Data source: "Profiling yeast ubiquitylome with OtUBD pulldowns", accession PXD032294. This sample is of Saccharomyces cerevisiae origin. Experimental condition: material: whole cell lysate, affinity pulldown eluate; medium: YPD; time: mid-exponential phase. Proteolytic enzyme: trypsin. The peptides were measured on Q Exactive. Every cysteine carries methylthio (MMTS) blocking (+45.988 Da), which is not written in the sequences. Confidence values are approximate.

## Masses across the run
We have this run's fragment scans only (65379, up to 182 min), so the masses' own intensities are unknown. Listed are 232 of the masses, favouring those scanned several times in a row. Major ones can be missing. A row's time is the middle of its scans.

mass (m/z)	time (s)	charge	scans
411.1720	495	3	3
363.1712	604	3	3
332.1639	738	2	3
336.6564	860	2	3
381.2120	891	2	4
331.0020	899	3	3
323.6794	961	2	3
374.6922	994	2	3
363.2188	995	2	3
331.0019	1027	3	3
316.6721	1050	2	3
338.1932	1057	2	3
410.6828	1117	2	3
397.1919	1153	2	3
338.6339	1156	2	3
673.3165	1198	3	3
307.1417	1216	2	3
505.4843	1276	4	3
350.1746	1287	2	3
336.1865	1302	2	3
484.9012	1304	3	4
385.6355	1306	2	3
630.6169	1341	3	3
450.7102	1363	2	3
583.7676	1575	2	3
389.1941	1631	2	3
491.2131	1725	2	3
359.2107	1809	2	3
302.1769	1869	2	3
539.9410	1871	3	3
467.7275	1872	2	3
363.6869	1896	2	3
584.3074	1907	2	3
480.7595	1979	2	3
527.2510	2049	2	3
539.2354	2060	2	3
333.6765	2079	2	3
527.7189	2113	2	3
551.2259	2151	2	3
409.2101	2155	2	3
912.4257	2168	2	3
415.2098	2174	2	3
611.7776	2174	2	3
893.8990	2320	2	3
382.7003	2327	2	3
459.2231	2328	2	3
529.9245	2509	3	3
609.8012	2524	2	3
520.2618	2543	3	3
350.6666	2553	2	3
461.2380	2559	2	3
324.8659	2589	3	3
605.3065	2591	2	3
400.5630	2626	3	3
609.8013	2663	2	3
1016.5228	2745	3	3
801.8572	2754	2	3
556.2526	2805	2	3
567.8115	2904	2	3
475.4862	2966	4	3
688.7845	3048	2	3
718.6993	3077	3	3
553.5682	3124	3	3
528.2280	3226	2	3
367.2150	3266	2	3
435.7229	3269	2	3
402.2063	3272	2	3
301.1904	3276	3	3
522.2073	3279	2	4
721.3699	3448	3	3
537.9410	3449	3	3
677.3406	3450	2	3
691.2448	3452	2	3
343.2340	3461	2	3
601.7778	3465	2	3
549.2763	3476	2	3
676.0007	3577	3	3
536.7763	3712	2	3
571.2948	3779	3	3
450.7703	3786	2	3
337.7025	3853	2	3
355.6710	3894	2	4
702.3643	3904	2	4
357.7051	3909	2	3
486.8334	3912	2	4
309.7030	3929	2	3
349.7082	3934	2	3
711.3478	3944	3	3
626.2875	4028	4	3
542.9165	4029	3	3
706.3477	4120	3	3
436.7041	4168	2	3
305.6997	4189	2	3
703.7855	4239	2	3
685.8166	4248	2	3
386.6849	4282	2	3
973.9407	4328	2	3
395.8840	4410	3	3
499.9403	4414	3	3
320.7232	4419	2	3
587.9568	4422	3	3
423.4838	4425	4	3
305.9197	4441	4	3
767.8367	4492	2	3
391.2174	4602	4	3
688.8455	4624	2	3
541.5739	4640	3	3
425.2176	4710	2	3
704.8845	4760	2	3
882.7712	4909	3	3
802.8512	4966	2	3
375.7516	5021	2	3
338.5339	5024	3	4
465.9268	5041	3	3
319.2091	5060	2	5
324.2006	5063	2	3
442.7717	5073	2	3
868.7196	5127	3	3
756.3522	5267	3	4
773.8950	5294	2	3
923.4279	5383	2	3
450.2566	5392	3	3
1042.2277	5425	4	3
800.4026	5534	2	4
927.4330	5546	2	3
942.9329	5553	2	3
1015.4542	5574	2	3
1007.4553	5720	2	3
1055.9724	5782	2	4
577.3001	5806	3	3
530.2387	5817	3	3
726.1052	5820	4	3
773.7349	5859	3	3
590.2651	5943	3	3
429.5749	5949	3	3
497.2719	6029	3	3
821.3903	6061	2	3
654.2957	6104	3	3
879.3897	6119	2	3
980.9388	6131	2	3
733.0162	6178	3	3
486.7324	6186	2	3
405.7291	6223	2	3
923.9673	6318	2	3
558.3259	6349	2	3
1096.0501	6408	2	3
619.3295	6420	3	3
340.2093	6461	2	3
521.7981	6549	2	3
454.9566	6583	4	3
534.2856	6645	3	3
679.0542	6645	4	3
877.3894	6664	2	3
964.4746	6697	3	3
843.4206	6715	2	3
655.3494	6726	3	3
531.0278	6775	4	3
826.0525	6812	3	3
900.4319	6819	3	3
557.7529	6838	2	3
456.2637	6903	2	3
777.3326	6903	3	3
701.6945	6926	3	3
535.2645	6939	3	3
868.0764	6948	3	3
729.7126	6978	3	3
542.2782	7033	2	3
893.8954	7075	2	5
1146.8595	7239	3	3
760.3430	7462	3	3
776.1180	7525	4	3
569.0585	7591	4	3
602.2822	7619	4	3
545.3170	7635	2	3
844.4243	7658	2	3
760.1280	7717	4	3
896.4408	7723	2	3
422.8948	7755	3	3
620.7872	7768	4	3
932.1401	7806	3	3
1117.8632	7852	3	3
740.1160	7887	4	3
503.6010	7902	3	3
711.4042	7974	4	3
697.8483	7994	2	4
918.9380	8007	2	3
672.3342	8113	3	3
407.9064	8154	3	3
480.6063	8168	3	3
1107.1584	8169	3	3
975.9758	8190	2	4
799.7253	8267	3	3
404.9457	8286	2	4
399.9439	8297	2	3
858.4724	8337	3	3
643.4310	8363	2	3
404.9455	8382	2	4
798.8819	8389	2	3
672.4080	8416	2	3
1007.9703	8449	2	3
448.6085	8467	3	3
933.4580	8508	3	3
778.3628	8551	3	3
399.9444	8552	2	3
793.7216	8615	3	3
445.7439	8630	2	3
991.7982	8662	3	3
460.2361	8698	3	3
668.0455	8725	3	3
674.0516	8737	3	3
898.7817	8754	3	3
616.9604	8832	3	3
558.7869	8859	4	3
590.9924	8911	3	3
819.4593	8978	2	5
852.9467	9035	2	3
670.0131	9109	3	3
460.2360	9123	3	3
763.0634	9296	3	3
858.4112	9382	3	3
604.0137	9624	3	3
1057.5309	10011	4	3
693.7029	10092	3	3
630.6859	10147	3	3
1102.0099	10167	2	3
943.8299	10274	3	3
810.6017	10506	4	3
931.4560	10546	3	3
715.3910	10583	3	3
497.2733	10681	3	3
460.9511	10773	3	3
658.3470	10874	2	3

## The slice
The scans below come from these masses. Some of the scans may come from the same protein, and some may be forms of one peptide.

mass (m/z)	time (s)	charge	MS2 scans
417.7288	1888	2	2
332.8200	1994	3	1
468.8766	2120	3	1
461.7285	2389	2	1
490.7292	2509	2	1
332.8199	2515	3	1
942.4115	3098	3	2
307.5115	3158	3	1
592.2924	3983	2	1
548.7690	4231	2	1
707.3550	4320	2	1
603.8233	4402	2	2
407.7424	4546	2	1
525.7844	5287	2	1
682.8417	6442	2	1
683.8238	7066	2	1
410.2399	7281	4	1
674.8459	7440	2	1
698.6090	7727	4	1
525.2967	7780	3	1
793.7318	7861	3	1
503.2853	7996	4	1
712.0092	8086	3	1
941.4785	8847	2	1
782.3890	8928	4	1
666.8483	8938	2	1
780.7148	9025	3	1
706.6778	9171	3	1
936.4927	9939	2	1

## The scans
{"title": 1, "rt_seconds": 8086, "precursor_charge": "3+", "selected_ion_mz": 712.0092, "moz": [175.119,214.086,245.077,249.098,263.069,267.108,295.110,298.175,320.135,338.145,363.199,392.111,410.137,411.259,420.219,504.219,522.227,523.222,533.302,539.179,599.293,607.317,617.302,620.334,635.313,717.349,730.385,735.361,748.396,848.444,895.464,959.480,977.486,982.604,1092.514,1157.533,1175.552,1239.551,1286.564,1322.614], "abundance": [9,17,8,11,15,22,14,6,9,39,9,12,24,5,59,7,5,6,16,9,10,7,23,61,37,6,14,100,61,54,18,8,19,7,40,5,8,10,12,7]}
Marked peaks:
  175.119 y1
  363.199 y3
  420.219 y4
  533.302 y5
  620.334 y6
  735.361 y7
  848.444 y8
  977.486 y9
  1092.514 y10
  1239.551 y11
  267.108 b2
  338.145 b3
  522.227 b5
  635.313 b6
  748.396 b7
  895.464 b8
  1157.533 b10
  1286.564 b11
  717.349 y7-H2O
  959.480 y9-H2O
  1175.552 y11-CH4SO
  1322.614 y12-CH4SO
  249.098 b2-H2O
  320.135 b3-H2O
  504.219 b5-H2O
  617.302 b6-H2O
  730.385 b7-H2O
  607.317 a6
  245.077 internal DE
  263.069 internal M[Oxidation]D
  295.110 internal FM[Oxidation]
  298.175 internal PSI
  392.111 internal M[Oxidation]DE
  410.137 internal FM[Oxidation]D
  411.259 internal PSII
  523.222 internal IFM[Oxidation]D
  539.179 internal FM[Oxidation]DE
Peptide: EHAPSIIFM[Oxidation]DEIDSIGSTR
Assignment confidence: almost certain

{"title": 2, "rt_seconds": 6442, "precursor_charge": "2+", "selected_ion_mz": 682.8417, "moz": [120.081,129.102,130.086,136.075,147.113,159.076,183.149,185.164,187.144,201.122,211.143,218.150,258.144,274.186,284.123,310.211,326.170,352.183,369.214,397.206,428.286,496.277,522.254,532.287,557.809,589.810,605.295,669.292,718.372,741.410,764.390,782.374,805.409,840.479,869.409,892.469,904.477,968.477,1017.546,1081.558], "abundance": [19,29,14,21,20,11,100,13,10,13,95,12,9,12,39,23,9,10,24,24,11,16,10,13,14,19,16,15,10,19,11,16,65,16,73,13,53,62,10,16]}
Marked peaks:
  147.113 y1
  522.254 y4
  669.292 y5
  782.374 y6
  869.409 y7
  968.477 y8
  1081.558 y9
  589.810 y10^2+
  284.123 b3
  397.206 b4
  496.277 b5
  129.102 y1-H2O
  130.086 y1-NH3
  258.144 y2-H2O
  605.295 y5-CH4SO
  718.372 y6-CH4SO
  805.409 y7-CH4SO
  904.477 y8-CH4SO
  557.809 y10-CH4SO^2+
  159.076 a2
  369.214 a4
  310.211 internal PLV
  326.170 internal DPL
Peptide: ADPLVSLM[Oxidation]M[Oxidation]VEK
Assignment confidence: almost certain

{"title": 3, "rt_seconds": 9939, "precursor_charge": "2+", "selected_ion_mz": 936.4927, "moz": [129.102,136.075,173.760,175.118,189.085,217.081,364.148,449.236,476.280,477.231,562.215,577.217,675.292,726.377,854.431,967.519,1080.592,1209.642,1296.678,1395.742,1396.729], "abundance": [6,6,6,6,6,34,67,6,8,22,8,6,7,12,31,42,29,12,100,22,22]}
Marked peaks:
  175.118 y1
  476.280 y4
  726.377 y6
  854.431 y7
  967.519 y8
  1080.592 y9
  1209.642 y10
  1296.678 y11
  1395.742 y12
  217.081 b2
  364.148 b3
  477.231 b4
  189.085 a2
  449.236 a4
  136.075 immonium Y
Peptide: SEFLVSEIIQSYTSLR
Assignment confidence: almost certain

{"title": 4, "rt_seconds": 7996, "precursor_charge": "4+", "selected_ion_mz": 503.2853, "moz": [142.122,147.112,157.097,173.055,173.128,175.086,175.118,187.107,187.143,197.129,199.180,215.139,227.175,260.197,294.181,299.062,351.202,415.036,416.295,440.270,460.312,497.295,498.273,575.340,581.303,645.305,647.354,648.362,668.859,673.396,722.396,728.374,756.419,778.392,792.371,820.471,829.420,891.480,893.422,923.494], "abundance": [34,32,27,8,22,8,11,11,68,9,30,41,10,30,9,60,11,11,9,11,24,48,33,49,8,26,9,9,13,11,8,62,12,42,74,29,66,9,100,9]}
Marked peaks:
  147.112 y1
  260.197 y2
  187.143 y3^2+
  460.312 y4
  575.340 y5
  440.270 b8^2+
  497.295 b9^2+
  668.859 b12^2+
  923.494 b17-H2O^2+
Peptide: KLGDVRPLNIDDVDSIIK
Assignment confidence: highly likely
Likely also present: ITFM[Oxidation]FGFK, 2+, precursor 503.76. Ions: b2 215.139, y2 294.181, y3 351.202, y4 498.273, y5 645.305, y6 792.371, y7 893.422

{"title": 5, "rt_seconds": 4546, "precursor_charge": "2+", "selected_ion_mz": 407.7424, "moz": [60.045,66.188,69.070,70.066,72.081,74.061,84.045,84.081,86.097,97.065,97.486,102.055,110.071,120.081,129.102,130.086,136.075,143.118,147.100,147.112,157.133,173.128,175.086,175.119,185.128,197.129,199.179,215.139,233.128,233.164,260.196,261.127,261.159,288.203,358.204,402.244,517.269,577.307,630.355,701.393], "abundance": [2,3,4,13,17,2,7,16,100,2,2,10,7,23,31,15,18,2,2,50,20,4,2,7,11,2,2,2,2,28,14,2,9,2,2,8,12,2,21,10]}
Marked peaks:
  175.119 y1
  288.203 y2
  402.244 y3
  517.269 y4
  630.355 y5
  701.393 y6
  185.128 b2
  157.133 a2
  86.097 immonium L/I
Peptide: LAIDNLR
Assignment confidence: almost certain

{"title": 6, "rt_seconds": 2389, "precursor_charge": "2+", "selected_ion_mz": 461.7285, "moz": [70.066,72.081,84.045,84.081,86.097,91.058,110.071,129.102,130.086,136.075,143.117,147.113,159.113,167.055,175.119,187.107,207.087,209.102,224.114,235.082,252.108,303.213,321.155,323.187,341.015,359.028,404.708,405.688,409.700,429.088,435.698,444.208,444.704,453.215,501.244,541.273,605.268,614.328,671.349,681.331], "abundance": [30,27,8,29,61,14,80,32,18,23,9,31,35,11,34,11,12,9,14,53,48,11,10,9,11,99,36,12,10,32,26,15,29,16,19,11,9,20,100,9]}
Marked peaks:
  175.119 y1
  501.244 y3
  614.328 y4
  671.349 y5
  404.708 y6^2+
  252.108 b2
  321.155 y2-NH3
  235.082 b2-NH3
  224.114 a2
  453.215 prec-NH3^2+
  86.097 immonium L/I
  110.071 immonium H
  136.075 immonium Y
Peptide: NHGLYYR
Assignment confidence: almost certain

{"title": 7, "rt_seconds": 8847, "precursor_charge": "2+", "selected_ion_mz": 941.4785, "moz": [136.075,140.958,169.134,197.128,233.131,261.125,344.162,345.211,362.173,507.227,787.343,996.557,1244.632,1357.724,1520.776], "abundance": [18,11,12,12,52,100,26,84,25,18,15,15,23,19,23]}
Marked peaks:
  345.211 y3
  1244.632 y11
  1357.724 y12
  1520.776 y13
  261.125 b2
  362.173 b3
  197.128 b2-CH4SO
  344.162 b3-H2O
  507.227 b4-H2O
  233.131 a2
  136.075 immonium Y
Peptide: M[Oxidation]LTYISDDLLNEIPTK
Assignment confidence: highly likely

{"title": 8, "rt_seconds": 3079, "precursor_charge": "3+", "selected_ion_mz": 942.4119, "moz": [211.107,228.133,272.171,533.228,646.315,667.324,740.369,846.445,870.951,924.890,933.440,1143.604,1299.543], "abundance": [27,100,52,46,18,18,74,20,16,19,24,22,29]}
Marked peaks:
  533.228 y4
  646.315 y5
  846.445 y7
  228.133 b2
  211.107 b2-NH3
  1299.543 b12-CH4SO
Peptide: VQSDQGTEDQQM[Oxidation]EKDQDTVINEDR at M+1
Assignment confidence: about even

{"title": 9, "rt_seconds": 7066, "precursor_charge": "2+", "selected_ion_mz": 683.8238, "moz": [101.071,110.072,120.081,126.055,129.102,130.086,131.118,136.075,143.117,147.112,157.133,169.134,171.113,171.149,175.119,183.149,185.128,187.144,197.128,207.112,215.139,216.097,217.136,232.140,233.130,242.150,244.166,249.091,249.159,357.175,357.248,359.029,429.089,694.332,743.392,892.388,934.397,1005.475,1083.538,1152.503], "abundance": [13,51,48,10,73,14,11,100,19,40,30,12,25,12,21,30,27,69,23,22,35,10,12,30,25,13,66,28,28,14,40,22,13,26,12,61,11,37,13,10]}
Marked peaks:
  147.112 y1
  244.166 y2
  357.248 y3
  743.392 y7
  892.388 y8
  1005.475 y9
  1152.503 y10
  215.139 b2
  129.102 y1-H2O
  130.086 y1-NH3
  197.128 b2-H2O
  187.144 a2
Peptide: ITM[Oxidation]LCDAAELPK
Assignment confidence: almost certain

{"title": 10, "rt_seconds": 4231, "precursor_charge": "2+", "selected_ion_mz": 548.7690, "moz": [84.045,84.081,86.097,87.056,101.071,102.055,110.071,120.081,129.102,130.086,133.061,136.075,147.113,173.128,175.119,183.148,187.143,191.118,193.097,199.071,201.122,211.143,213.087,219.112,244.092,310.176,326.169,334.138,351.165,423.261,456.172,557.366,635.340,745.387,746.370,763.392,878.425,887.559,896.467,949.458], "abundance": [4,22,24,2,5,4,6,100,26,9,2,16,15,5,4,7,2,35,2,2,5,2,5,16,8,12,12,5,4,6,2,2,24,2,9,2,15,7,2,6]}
Marked peaks:
  147.113 y1
  310.176 y2
  423.261 y3
  635.340 y5
  763.392 y6
  878.425 y7
  949.458 y8
  219.112 b2
  334.138 b3
  129.102 y1-H2O
  130.086 y1-NH3
  745.387 y6-H2O
  746.370 y6-NH3
  191.118 a2
  213.087 internal PD
  244.092 internal DQ
  326.169 internal PDI
  456.172 internal DQPD
  84.045 immonium Q-NH3
  84.081 immonium K-NH3
  86.097 immonium L/I
  101.071 immonium Q
  120.081 immonium F
  136.075 immonium Y
Peptide: FADQPDIYK
Assignment confidence: almost certain

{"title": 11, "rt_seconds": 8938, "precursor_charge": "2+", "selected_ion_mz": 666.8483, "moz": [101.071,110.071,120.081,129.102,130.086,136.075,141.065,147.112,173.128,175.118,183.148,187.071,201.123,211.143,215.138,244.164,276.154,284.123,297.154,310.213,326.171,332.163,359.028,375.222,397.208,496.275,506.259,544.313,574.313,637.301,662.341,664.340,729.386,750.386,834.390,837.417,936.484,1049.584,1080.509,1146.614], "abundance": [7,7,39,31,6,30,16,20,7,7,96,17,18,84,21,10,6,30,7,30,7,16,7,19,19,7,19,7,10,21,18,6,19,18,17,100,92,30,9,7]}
Relative to scan 2, this peptide measures about 31.99 Da lighter. Shared peaks include that scan's b3, b4, b5 and y1. Shifted by that mass: that scan's y5 to 637.301, y6 to 750.386, y7 to 837.417, y8 to 936.484.
Marked peaks:
  147.112 y1
  276.154 y2
  375.222 y3
  506.259 y4
  637.301 y5
  750.386 y6
  837.417 y7
  936.484 y8
  1146.614 y10
  187.071 b2
  284.123 b3
  397.208 b4
  496.275 b5
  129.102 y1-H2O
  130.086 y1-NH3
  173.128 internal SL-CO
  183.148 internal PL-CO
  201.123 internal SL
  211.143 internal PL
  310.213 internal PLV
  326.171 internal DPL
  332.163 internal SLM
Peptide: ADPLVSLMMVEK
Assignment confidence: almost certain

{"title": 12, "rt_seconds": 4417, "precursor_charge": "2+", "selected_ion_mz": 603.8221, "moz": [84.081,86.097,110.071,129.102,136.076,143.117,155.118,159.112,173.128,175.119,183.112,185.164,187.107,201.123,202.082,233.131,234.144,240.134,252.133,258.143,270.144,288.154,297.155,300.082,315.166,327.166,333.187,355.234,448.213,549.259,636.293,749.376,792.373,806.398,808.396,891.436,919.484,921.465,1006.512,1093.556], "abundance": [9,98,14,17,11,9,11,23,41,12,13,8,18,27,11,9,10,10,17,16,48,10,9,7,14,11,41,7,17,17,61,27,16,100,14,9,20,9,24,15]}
Marked peaks:
  175.119 y1
  333.187 y3
  448.213 y4
  549.259 y5
  636.293 y6
  749.376 y7
  806.398 y8
  919.484 y9
  1006.512 y10
  201.123 b2
  288.154 b3
  183.112 b2-H2O
  270.144 b3-H2O
  173.128 a2
  240.134 internal SLG-H2O
  258.143 internal SLG
  86.097 immonium L/I
Peptide: LSSLGLSTN[Deamidated]GTR
Assignment confidence: almost certain

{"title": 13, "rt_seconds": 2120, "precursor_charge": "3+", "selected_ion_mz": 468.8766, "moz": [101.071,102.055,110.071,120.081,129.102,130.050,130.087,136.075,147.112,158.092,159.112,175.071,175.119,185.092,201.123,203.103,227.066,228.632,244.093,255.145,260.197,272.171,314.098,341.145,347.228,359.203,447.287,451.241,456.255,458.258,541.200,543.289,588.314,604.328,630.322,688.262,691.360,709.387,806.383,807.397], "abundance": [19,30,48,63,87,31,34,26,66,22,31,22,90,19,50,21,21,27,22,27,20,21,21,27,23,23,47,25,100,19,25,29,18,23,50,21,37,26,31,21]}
Marked peaks:
  175.119 y1
  272.171 y2
  359.203 y3
  456.255 y4
  228.632 y4^2+
  543.289 y5
  630.322 y6
  541.200 b5
  688.262 b6
  158.092 y1-NH3
  255.145 y2-NH3
  175.071 a2
  185.092 internal SP
  110.071 immonium H
  120.081 immonium F
Peptide: SDHSNFSSSPSPR
Assignment confidence: almost certain

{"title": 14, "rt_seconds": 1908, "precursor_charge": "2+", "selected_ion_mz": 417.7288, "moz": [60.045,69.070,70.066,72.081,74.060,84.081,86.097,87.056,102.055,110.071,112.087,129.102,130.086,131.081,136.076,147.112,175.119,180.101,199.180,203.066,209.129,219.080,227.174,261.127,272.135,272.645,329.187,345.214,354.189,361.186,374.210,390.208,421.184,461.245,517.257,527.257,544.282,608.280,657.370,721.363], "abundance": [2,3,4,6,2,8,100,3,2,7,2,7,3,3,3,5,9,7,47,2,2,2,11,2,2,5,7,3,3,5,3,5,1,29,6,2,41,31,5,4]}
Marked peaks:
  175.119 y1
  390.208 y3
  461.245 y4
  608.280 y5
  721.363 y6
  361.186 y6^2+
  227.174 b2
  374.210 b3
  272.135 y2-NH3
  544.282 y5-CH4SO
  657.370 y6-CH4SO
  329.187 y6-CH4SO^2+
  199.180 a2
  219.080 internal M[Oxidation]A
  261.127 internal IM[Oxidation]
  74.060 immonium T
  86.097 immonium L/I
  87.056 immonium N
  112.087 immonium R-NH3
Peptide: IIM[Oxidation]ATNR
Assignment confidence: almost certain

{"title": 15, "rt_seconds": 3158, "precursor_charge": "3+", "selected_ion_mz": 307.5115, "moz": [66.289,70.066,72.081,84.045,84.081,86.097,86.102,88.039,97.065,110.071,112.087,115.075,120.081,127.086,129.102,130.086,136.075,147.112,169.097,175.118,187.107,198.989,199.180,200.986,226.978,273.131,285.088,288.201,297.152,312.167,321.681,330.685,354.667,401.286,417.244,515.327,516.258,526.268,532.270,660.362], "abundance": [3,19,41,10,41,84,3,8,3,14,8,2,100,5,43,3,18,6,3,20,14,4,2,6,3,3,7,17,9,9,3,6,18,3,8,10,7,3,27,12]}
Marked peaks:
  175.118 y1
  288.201 y2
  417.244 y3
  532.270 y4
  660.362 y5
  330.685 y5^2+
  321.681 y5-H2O^2+
  84.045 immonium E-H2O
  84.081 immonium K-NH3
  86.097 immonium L/I
  88.039 immonium D
  112.087 immonium R-NH3
  120.081 immonium F
Peptide: FIKDELR
Assignment confidence: almost certain

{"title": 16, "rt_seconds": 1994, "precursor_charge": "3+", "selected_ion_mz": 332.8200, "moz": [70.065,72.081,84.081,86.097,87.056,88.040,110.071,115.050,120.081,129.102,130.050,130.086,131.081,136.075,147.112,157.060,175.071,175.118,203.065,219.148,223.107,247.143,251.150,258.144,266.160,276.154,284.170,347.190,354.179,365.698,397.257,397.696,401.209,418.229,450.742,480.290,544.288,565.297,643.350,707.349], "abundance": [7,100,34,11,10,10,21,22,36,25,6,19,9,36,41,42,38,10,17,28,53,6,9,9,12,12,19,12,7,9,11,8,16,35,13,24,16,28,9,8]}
Marked peaks:
  147.112 y1
  284.170 y2
  397.257 y3
  544.288 y4
  707.349 y5
  354.179 y5^2+
  397.696 y6^2+
  203.065 b2
  129.102 y1-H2O
  130.086 y1-NH3
  266.160 y2-H2O
  480.290 y4-CH4SO
  643.350 y5-CH4SO
  365.698 y6-CH4SO^2+
  175.071 a2
  84.081 immonium K-NH3
  86.097 immonium L/I
  88.040 immonium D
  110.071 immonium H
  136.075 immonium Y
Peptide: SDSYM[Oxidation]LHK
Assignment confidence: almost certain

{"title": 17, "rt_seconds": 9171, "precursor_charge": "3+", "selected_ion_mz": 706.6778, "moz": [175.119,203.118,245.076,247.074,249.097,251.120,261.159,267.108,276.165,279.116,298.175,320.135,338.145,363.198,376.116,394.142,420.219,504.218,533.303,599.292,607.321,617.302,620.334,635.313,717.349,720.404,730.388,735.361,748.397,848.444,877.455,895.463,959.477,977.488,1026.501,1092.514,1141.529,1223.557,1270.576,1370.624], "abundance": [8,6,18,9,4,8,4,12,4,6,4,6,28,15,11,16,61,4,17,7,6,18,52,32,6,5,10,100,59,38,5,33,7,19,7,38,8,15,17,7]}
Relative to scan 1, the neutral mass is about 15.99 Da lighter. The peaks in common include scan 1's y3, y4, y5, y6, y7, y8, y9 and y10. Shifted by that mass: that scan's b10 to 1141.529, b11 to 1270.576, y11 to 1223.557.
Marked peaks:
  175.119 y1
  276.165 y2
  363.198 y3
  420.219 y4
  533.303 y5
  620.334 y6
  735.361 y7
  848.444 y8
  977.488 y9
  1092.514 y10
  1223.557 y11
  1370.624 y12
  267.108 b2
  338.145 b3
  635.313 b6
  748.397 b7
  895.463 b8
  1026.501 b9
  1141.529 b10
  1270.576 b11
  717.349 y7-H2O
  959.477 y9-H2O
  249.097 b2-H2O
  320.135 b3-H2O
  504.218 b5-H2O
  617.302 b6-H2O
  730.388 b7-H2O
  877.455 b8-H2O
  607.321 a6
  720.404 a7
  245.076 internal DE
  247.074 internal MD
  251.120 internal FM-CO
  261.159 internal IF
  279.116 internal FM
  298.175 internal PSI
  376.116 internal MDE
  394.142 internal FMD
Peptide: EHAPSIIFMDEIDSIGSTR
Assignment confidence: almost certain

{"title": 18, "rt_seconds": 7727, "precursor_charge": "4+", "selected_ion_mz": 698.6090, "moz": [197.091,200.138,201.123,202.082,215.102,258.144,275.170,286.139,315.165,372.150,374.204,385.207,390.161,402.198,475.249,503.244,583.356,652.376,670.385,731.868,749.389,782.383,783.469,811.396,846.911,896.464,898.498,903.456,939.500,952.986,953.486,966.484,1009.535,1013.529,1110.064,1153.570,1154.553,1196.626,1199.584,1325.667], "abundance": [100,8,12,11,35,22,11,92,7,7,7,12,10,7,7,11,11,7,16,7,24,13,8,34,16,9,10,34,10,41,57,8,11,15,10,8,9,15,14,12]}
Marked peaks:
  275.170 y2
  811.396 y6
  1196.626 y10
  1325.667 y11
  731.868 y12^2+
  782.383 y13^2+
  846.911 y14^2+
  903.456 y15^2+
  952.986 y16^2+
  1009.535 y17^2+
  1110.064 y19^2+
  215.102 b2
  286.139 b3
  385.207 b4
  197.091 b2-H2O
  258.144 a3
  201.123 internal VT
  202.082 internal SN
  315.165 internal SNI
  390.161 internal TSSN
  402.198 internal SSNI
  953.486 y16^2+ isotope
Peptide: [Acetyl]-TAAVTSSNIVLETHESGIKPYFEQK
Assignment confidence: almost certain

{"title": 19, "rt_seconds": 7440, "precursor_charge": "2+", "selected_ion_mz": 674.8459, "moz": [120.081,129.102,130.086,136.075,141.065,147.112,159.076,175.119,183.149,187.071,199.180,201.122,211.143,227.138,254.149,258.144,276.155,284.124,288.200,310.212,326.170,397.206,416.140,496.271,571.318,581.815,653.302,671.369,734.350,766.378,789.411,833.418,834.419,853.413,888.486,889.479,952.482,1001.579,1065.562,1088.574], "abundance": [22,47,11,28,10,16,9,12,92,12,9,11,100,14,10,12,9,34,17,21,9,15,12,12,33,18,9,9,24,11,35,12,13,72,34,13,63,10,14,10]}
Compared with scan 2, the neutral mass is about 15.99 Da lighter. Recurring here: scan 2's b3, b4, b5 and y1. Moved by the same mass: scan 2's y5 to 653.302, y6 to 766.378, y7 to 853.413, y8 to 952.482, y9 to 1065.562.
Marked peaks:
  147.112 y1
  276.155 y2
  653.302 y5
  766.378 y6
  853.413 y7
  952.482 y8
  1065.562 y9
  581.815 y10^2+
  187.071 b2
  284.124 b3
  397.206 b4
  496.271 b5
  129.102 y1-H2O
  130.086 y1-NH3
  258.144 y2-H2O
  789.411 y7-CH4SO
  888.486 y8-CH4SO
  159.076 a2
  310.212 internal PLV
  326.170 internal DPL
Peptide: ADPLVSLM[Oxidation]MVEK
Assignment confidence: about even
Could also be: ADPLVSLMM[Oxidation]VEK (about even)

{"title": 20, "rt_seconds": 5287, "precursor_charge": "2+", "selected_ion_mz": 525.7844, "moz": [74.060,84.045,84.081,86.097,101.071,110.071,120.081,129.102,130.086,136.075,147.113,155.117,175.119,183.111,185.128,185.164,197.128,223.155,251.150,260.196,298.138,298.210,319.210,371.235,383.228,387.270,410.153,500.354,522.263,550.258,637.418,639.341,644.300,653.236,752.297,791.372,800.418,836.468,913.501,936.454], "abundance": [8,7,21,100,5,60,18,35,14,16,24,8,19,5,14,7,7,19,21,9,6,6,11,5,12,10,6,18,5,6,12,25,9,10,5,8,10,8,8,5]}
Marked peaks:
  147.113 y1
  260.196 y2
  800.418 y6
  913.501 y7
  251.150 b2
  644.300 b5
  791.372 b6
  129.102 y1-H2O
  130.086 y1-NH3
  223.155 a2
  74.060 immonium T
  84.045 immonium E-H2O
  84.081 immonium K-NH3
  86.097 immonium L/I
  110.071 immonium H
  120.081 immonium F
  136.075 immonium Y
Peptide: HLYTEFLK
Assignment confidence: almost certain

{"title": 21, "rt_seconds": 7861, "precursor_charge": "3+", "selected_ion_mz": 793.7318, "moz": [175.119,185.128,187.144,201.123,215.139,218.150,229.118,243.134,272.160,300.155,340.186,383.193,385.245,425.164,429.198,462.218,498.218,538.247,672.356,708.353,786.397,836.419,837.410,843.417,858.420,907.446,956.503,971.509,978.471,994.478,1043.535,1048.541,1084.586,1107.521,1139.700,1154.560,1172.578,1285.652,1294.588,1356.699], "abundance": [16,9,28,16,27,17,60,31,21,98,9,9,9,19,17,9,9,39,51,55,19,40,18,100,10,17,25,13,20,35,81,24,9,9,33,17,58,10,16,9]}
Marked peaks:
  175.119 y1
  425.164 y3
  538.247 y4
  708.353 y6
  836.419 y7
  907.446 y8
  994.478 y9
  1294.588 y12
  272.160 b3
  858.420 b8
  971.509 b9
  1084.586 b10
  383.193 b4-H2O
  385.245 internal GIIT
Peptide: SALEAEKELLN[Deamidated]GQSAQGIITCR at M+1
Assignment confidence: highly likely

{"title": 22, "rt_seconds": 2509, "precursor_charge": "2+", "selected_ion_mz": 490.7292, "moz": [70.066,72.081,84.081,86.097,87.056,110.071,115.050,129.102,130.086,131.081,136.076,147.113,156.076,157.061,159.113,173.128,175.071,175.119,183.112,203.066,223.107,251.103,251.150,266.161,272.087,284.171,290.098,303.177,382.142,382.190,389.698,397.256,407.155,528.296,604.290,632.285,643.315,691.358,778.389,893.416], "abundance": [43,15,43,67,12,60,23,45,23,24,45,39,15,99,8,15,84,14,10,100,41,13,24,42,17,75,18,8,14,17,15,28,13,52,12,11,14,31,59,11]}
Against scan 16, this peptide measures about 15.99 Da lighter. The peaks in common include scan 16's b2, y1, y2 and y3. Shifted by that mass, divided by the ion's charge: that scan's y4 to 528.296, y5 to 691.358, y6^2+ to 389.698.
Marked peaks:
  147.113 y1
  284.171 y2
  397.256 y3
  528.296 y4
  691.358 y5
  778.389 y6
  389.698 y6^2+
  893.416 y7
  203.066 b2
  290.098 b3
  129.102 y1-H2O
  130.086 y1-NH3
  266.161 y2-H2O
  272.087 b3-H2O
  175.071 a2
  223.107 internal SY-CO
  251.103 internal SY
  251.150 internal LH
  382.142 internal SYM
  382.190 internal MLH
  84.081 immonium K-NH3
  86.097 immonium L/I
  110.071 immonium H
  136.076 immonium Y
Peptide: SDSYMLHK
Assignment confidence: almost certain

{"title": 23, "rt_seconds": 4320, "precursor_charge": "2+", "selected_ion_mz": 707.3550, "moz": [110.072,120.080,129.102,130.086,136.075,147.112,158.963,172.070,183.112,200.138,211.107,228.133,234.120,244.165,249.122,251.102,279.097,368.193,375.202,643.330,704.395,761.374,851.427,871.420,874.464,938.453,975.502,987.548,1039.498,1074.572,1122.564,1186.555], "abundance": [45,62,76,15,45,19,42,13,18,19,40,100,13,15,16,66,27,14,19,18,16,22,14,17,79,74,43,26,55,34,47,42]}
Marked peaks:
  147.112 y1
  704.395 y6
  851.427 y7
  938.453 y8
  1039.498 y9
  1186.555 y10
  228.133 b2
  375.202 b3
  129.102 y1-H2O
  130.086 y1-NH3
  874.464 y8-CH4SO
  975.502 y9-CH4SO
  211.107 b2-NH3
  200.138 a2
  249.122 internal FT
  120.080 immonium F
Peptide: INFTSM[Oxidation]TQSQIK
Assignment confidence: almost certain

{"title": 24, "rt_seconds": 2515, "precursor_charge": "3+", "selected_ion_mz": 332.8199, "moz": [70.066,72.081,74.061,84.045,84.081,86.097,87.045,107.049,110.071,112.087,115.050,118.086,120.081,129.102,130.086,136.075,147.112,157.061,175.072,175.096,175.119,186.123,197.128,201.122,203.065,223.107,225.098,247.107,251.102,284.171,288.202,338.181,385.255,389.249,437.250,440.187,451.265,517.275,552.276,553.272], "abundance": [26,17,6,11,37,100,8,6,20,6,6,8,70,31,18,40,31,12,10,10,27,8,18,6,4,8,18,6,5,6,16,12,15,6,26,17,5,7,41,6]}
Same precursor as scan 16, but 9 min later. Recurring here: that scan's b2, y1 and y2.
Marked peaks:
  147.112 y1
  74.061 y1^2+
  284.171 y2
  203.065 b2
  129.102 y1-H2O
  130.086 y1-NH3
  175.072 a2
  84.081 immonium K-NH3
  86.097 immonium L/I
  110.071 immonium H
  136.075 immonium Y
Peptide: SDSYM[Oxidation]LHK
Assignment confidence: highly likely

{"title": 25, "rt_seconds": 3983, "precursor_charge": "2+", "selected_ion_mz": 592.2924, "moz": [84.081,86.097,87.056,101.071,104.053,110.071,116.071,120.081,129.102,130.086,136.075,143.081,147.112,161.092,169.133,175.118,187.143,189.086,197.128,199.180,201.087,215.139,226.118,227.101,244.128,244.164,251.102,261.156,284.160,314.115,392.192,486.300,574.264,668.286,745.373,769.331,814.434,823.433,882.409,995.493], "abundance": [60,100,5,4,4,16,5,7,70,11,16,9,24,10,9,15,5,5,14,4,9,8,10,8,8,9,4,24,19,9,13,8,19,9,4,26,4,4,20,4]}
Marked peaks:
  147.112 y1
  668.286 y5
  769.331 y6
  882.409 y7
  995.493 y8
  189.086 b2
  129.102 y1-H2O
  130.086 y1-NH3
  284.160 b3-H2O
  161.092 a2
  84.081 immonium K-NH3
  86.097 immonium L/I
  87.056 immonium N
  136.075 immonium Y
Peptide: STILTDENYK
Assignment confidence: more likely than not

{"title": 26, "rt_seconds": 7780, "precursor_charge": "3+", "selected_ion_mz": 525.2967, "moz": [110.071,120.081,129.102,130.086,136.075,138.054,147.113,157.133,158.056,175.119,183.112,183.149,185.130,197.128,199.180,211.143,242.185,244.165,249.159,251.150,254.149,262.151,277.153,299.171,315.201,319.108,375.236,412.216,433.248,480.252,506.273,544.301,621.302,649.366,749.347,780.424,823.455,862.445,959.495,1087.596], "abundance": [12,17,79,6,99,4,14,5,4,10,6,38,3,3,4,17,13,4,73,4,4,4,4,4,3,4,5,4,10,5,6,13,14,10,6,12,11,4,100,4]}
Marked peaks:
  175.119 y1
  262.151 y2
  375.236 y3
  506.273 y4
  621.302 y5
  862.445 y7
  959.495 y8
  480.252 y8^2+
  1087.596 y9
  544.301 y9^2+
  649.366 y11^2+
  433.248 y11^3+
  277.153 b2
  249.159 a2
  183.149 internal IP-CO
  211.143 internal IP
  242.185 internal LK
  136.075 immonium Y
Peptide: YIPLKPIQDMISR
Assignment confidence: almost certain

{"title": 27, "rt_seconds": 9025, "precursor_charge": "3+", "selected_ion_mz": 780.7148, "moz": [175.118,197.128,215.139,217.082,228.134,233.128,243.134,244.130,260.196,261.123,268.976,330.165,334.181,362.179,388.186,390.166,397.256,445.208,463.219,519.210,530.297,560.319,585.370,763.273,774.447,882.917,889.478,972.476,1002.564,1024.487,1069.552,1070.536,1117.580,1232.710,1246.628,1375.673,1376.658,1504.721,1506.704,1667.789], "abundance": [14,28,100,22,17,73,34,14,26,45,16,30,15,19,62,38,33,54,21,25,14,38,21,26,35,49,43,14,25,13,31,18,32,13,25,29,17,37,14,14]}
Marked peaks:
  260.196 y2
  397.256 y3
  560.319 y4
  774.447 y6
  889.478 y7
  1002.564 y8
  1117.580 y9
  1246.628 y10
  1375.673 y11
  1504.721 y12
  1667.789 y13
  882.917 y14^2+
  243.134 b2
  463.219 b4
  388.186 b3-H2O
  445.208 b4-H2O
  215.139 a2
  217.082 internal DT
  233.128 internal PY-CO
  261.123 internal PY
  330.165 internal LDT
  390.166 internal PYE
  519.210 internal PYEE
  763.273 internal PYEEED
Peptide: ELYGIPYEEEDLDTIYHLK
Assignment confidence: almost certain

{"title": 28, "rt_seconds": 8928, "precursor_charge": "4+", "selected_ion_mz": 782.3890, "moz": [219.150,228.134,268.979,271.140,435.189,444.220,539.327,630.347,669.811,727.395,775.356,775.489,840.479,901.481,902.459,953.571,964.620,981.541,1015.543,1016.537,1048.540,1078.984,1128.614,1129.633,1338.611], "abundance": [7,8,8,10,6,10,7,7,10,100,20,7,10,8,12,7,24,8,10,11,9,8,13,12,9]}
Marked peaks:
  630.347 y6
  727.395 y7
  840.479 y8
  953.571 y9
  1338.611 b11
  669.811 b11^2+
  775.356 b13^2+
  1078.984 b18-NH3^2+
Peptide: TNERDEIHTELPNFQDSFLIPPGVETK
Assignment confidence: about even

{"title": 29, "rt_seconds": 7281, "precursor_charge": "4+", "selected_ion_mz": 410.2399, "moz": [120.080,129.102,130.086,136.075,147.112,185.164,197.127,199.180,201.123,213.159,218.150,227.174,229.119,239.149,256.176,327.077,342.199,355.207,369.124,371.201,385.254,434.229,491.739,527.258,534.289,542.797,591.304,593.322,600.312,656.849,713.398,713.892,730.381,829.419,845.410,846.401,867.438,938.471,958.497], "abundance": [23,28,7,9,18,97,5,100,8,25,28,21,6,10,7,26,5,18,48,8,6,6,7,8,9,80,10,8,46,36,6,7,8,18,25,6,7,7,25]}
Marked peaks:
  147.112 y1
  218.150 y2
  355.207 y3
  829.419 y7
  542.797 y9^2+
  600.312 y10^2+
  656.849 y11^2+
  713.398 y12^2+
  213.159 b2
  129.102 y1-H2O
  130.086 y1-NH3
  201.123 y2-NH3
  534.289 y9-NH3^2+
  591.304 y10-H2O^2+
  185.164 a2
  199.180 internal LL-CO
  227.174 internal LL
  229.119 internal LD
  256.176 internal VR
  342.199 internal LLD
  371.201 internal DVR
  120.080 immonium F
Peptide: VLLLDVRPFTEHAK
Assignment confidence: almost certain

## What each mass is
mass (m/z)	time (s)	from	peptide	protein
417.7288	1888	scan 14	IIM[Oxidation]ATNR	RPT6 (or a close relative)
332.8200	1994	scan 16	SDSYM[Oxidation]LHK	RPT6
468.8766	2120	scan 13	SDHSNFSSSPSPR	PTP3
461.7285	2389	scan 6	NHGLYYR	KRE6
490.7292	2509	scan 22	SDSYMLHK	RPT6
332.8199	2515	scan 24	SDSYM[Oxidation]LHK	RPT6
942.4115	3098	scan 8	VQSDQGTEDQQM[Oxidation]EKDQDTVINEDR at M+1 (uncertain)	RAD18, if the peptide is right
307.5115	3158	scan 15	FIKDELR	RPT6
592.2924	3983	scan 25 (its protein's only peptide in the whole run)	STILTDENYK (uncertain)	SNX41, if the peptide is right (rests on one peptide)
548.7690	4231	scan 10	FADQPDIYK	SIN3
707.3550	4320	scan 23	INFTSM[Oxidation]TQSQIK	RAD18
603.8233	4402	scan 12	LSSLGLSTN[Deamidated]GTR	RAD18
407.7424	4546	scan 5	LAIDNLR	PTP3
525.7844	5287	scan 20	HLYTEFLK	SIN3
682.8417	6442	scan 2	ADPLVSLM[Oxidation]M[Oxidation]VEK	RPT6
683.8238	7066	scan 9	ITM[Oxidation]LCDAAELPK	SUA7
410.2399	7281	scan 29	VLLLDVRPFTEHAK	PTP3
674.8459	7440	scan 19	ADPLVSLM[Oxidation]MVEK (site uncertain)	RPT6
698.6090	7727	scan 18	[Acetyl]-TAAVTSSNIVLETHESGIKPYFEQK	RPT6
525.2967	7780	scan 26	YIPLKPIQDMISR	ATE1
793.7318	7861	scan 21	SALEAEKELLN[Deamidated]GQSAQGIITCR at M+1	GPD2
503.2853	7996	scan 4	KLGDVRPLNIDDVDSIIK	LYS21
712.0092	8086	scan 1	EHAPSIIFM[Oxidation]DEIDSIGSTR	RPT6
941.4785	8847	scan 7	M[Oxidation]LTYISDDLLNEIPTK	MDV1
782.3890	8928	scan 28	TNERDEIHTELPNFQDSFLIPPGVETK (uncertain)	MDV1, if the peptide is right
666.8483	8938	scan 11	ADPLVSLMMVEK	RPT6
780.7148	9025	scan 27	ELYGIPYEEEDLDTIYHLK	ATE1
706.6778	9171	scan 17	EHAPSIIFMDEIDSIGSTR	RPT6
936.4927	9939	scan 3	SEFLVSEIIQSYTSLR	RAD18

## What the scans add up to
- Scans 1, 2, 11, 14, 15, 16, 17, 18, 19, 22 and 24: 6 peptides of 26S proteasome regulatory subunit 8 homolog (RPT6, Q01939). These scans cover residues 2-26, 57-63, 117-124, 130-141, 239-257 and 290-296 of its 405 residues. 1 of the peptides could also come from a close relative.
- Scans 3, 12 and 23: 3 peptides of Postreplication repair E3 ubiquitin-protein ligase RAD18 (RAD18, P10862). These scans cover residues 76-91, 276-287 and 290-301 of its 487 residues. Scan 8 may belong here too.
- Scans 5, 13 and 29: 3 peptides of Tyrosine-protein phosphatase 3 (PTP3, P40048). These scans cover residues 115-128, 170-176 and 287-299 of its 928 residues.
- Scans 10 and 20: 2 peptides of Transcriptional regulatory protein SIN3 (SIN3, P22579). These scans cover residues 422-430 and 680-687 of its 1536 residues.
- Scans 26 and 27: 2 peptides of Arginyl-tRNA--protein transferase 1 (ATE1, P16639). These scans cover residues 319-331 and 396-414 of its 503 residues.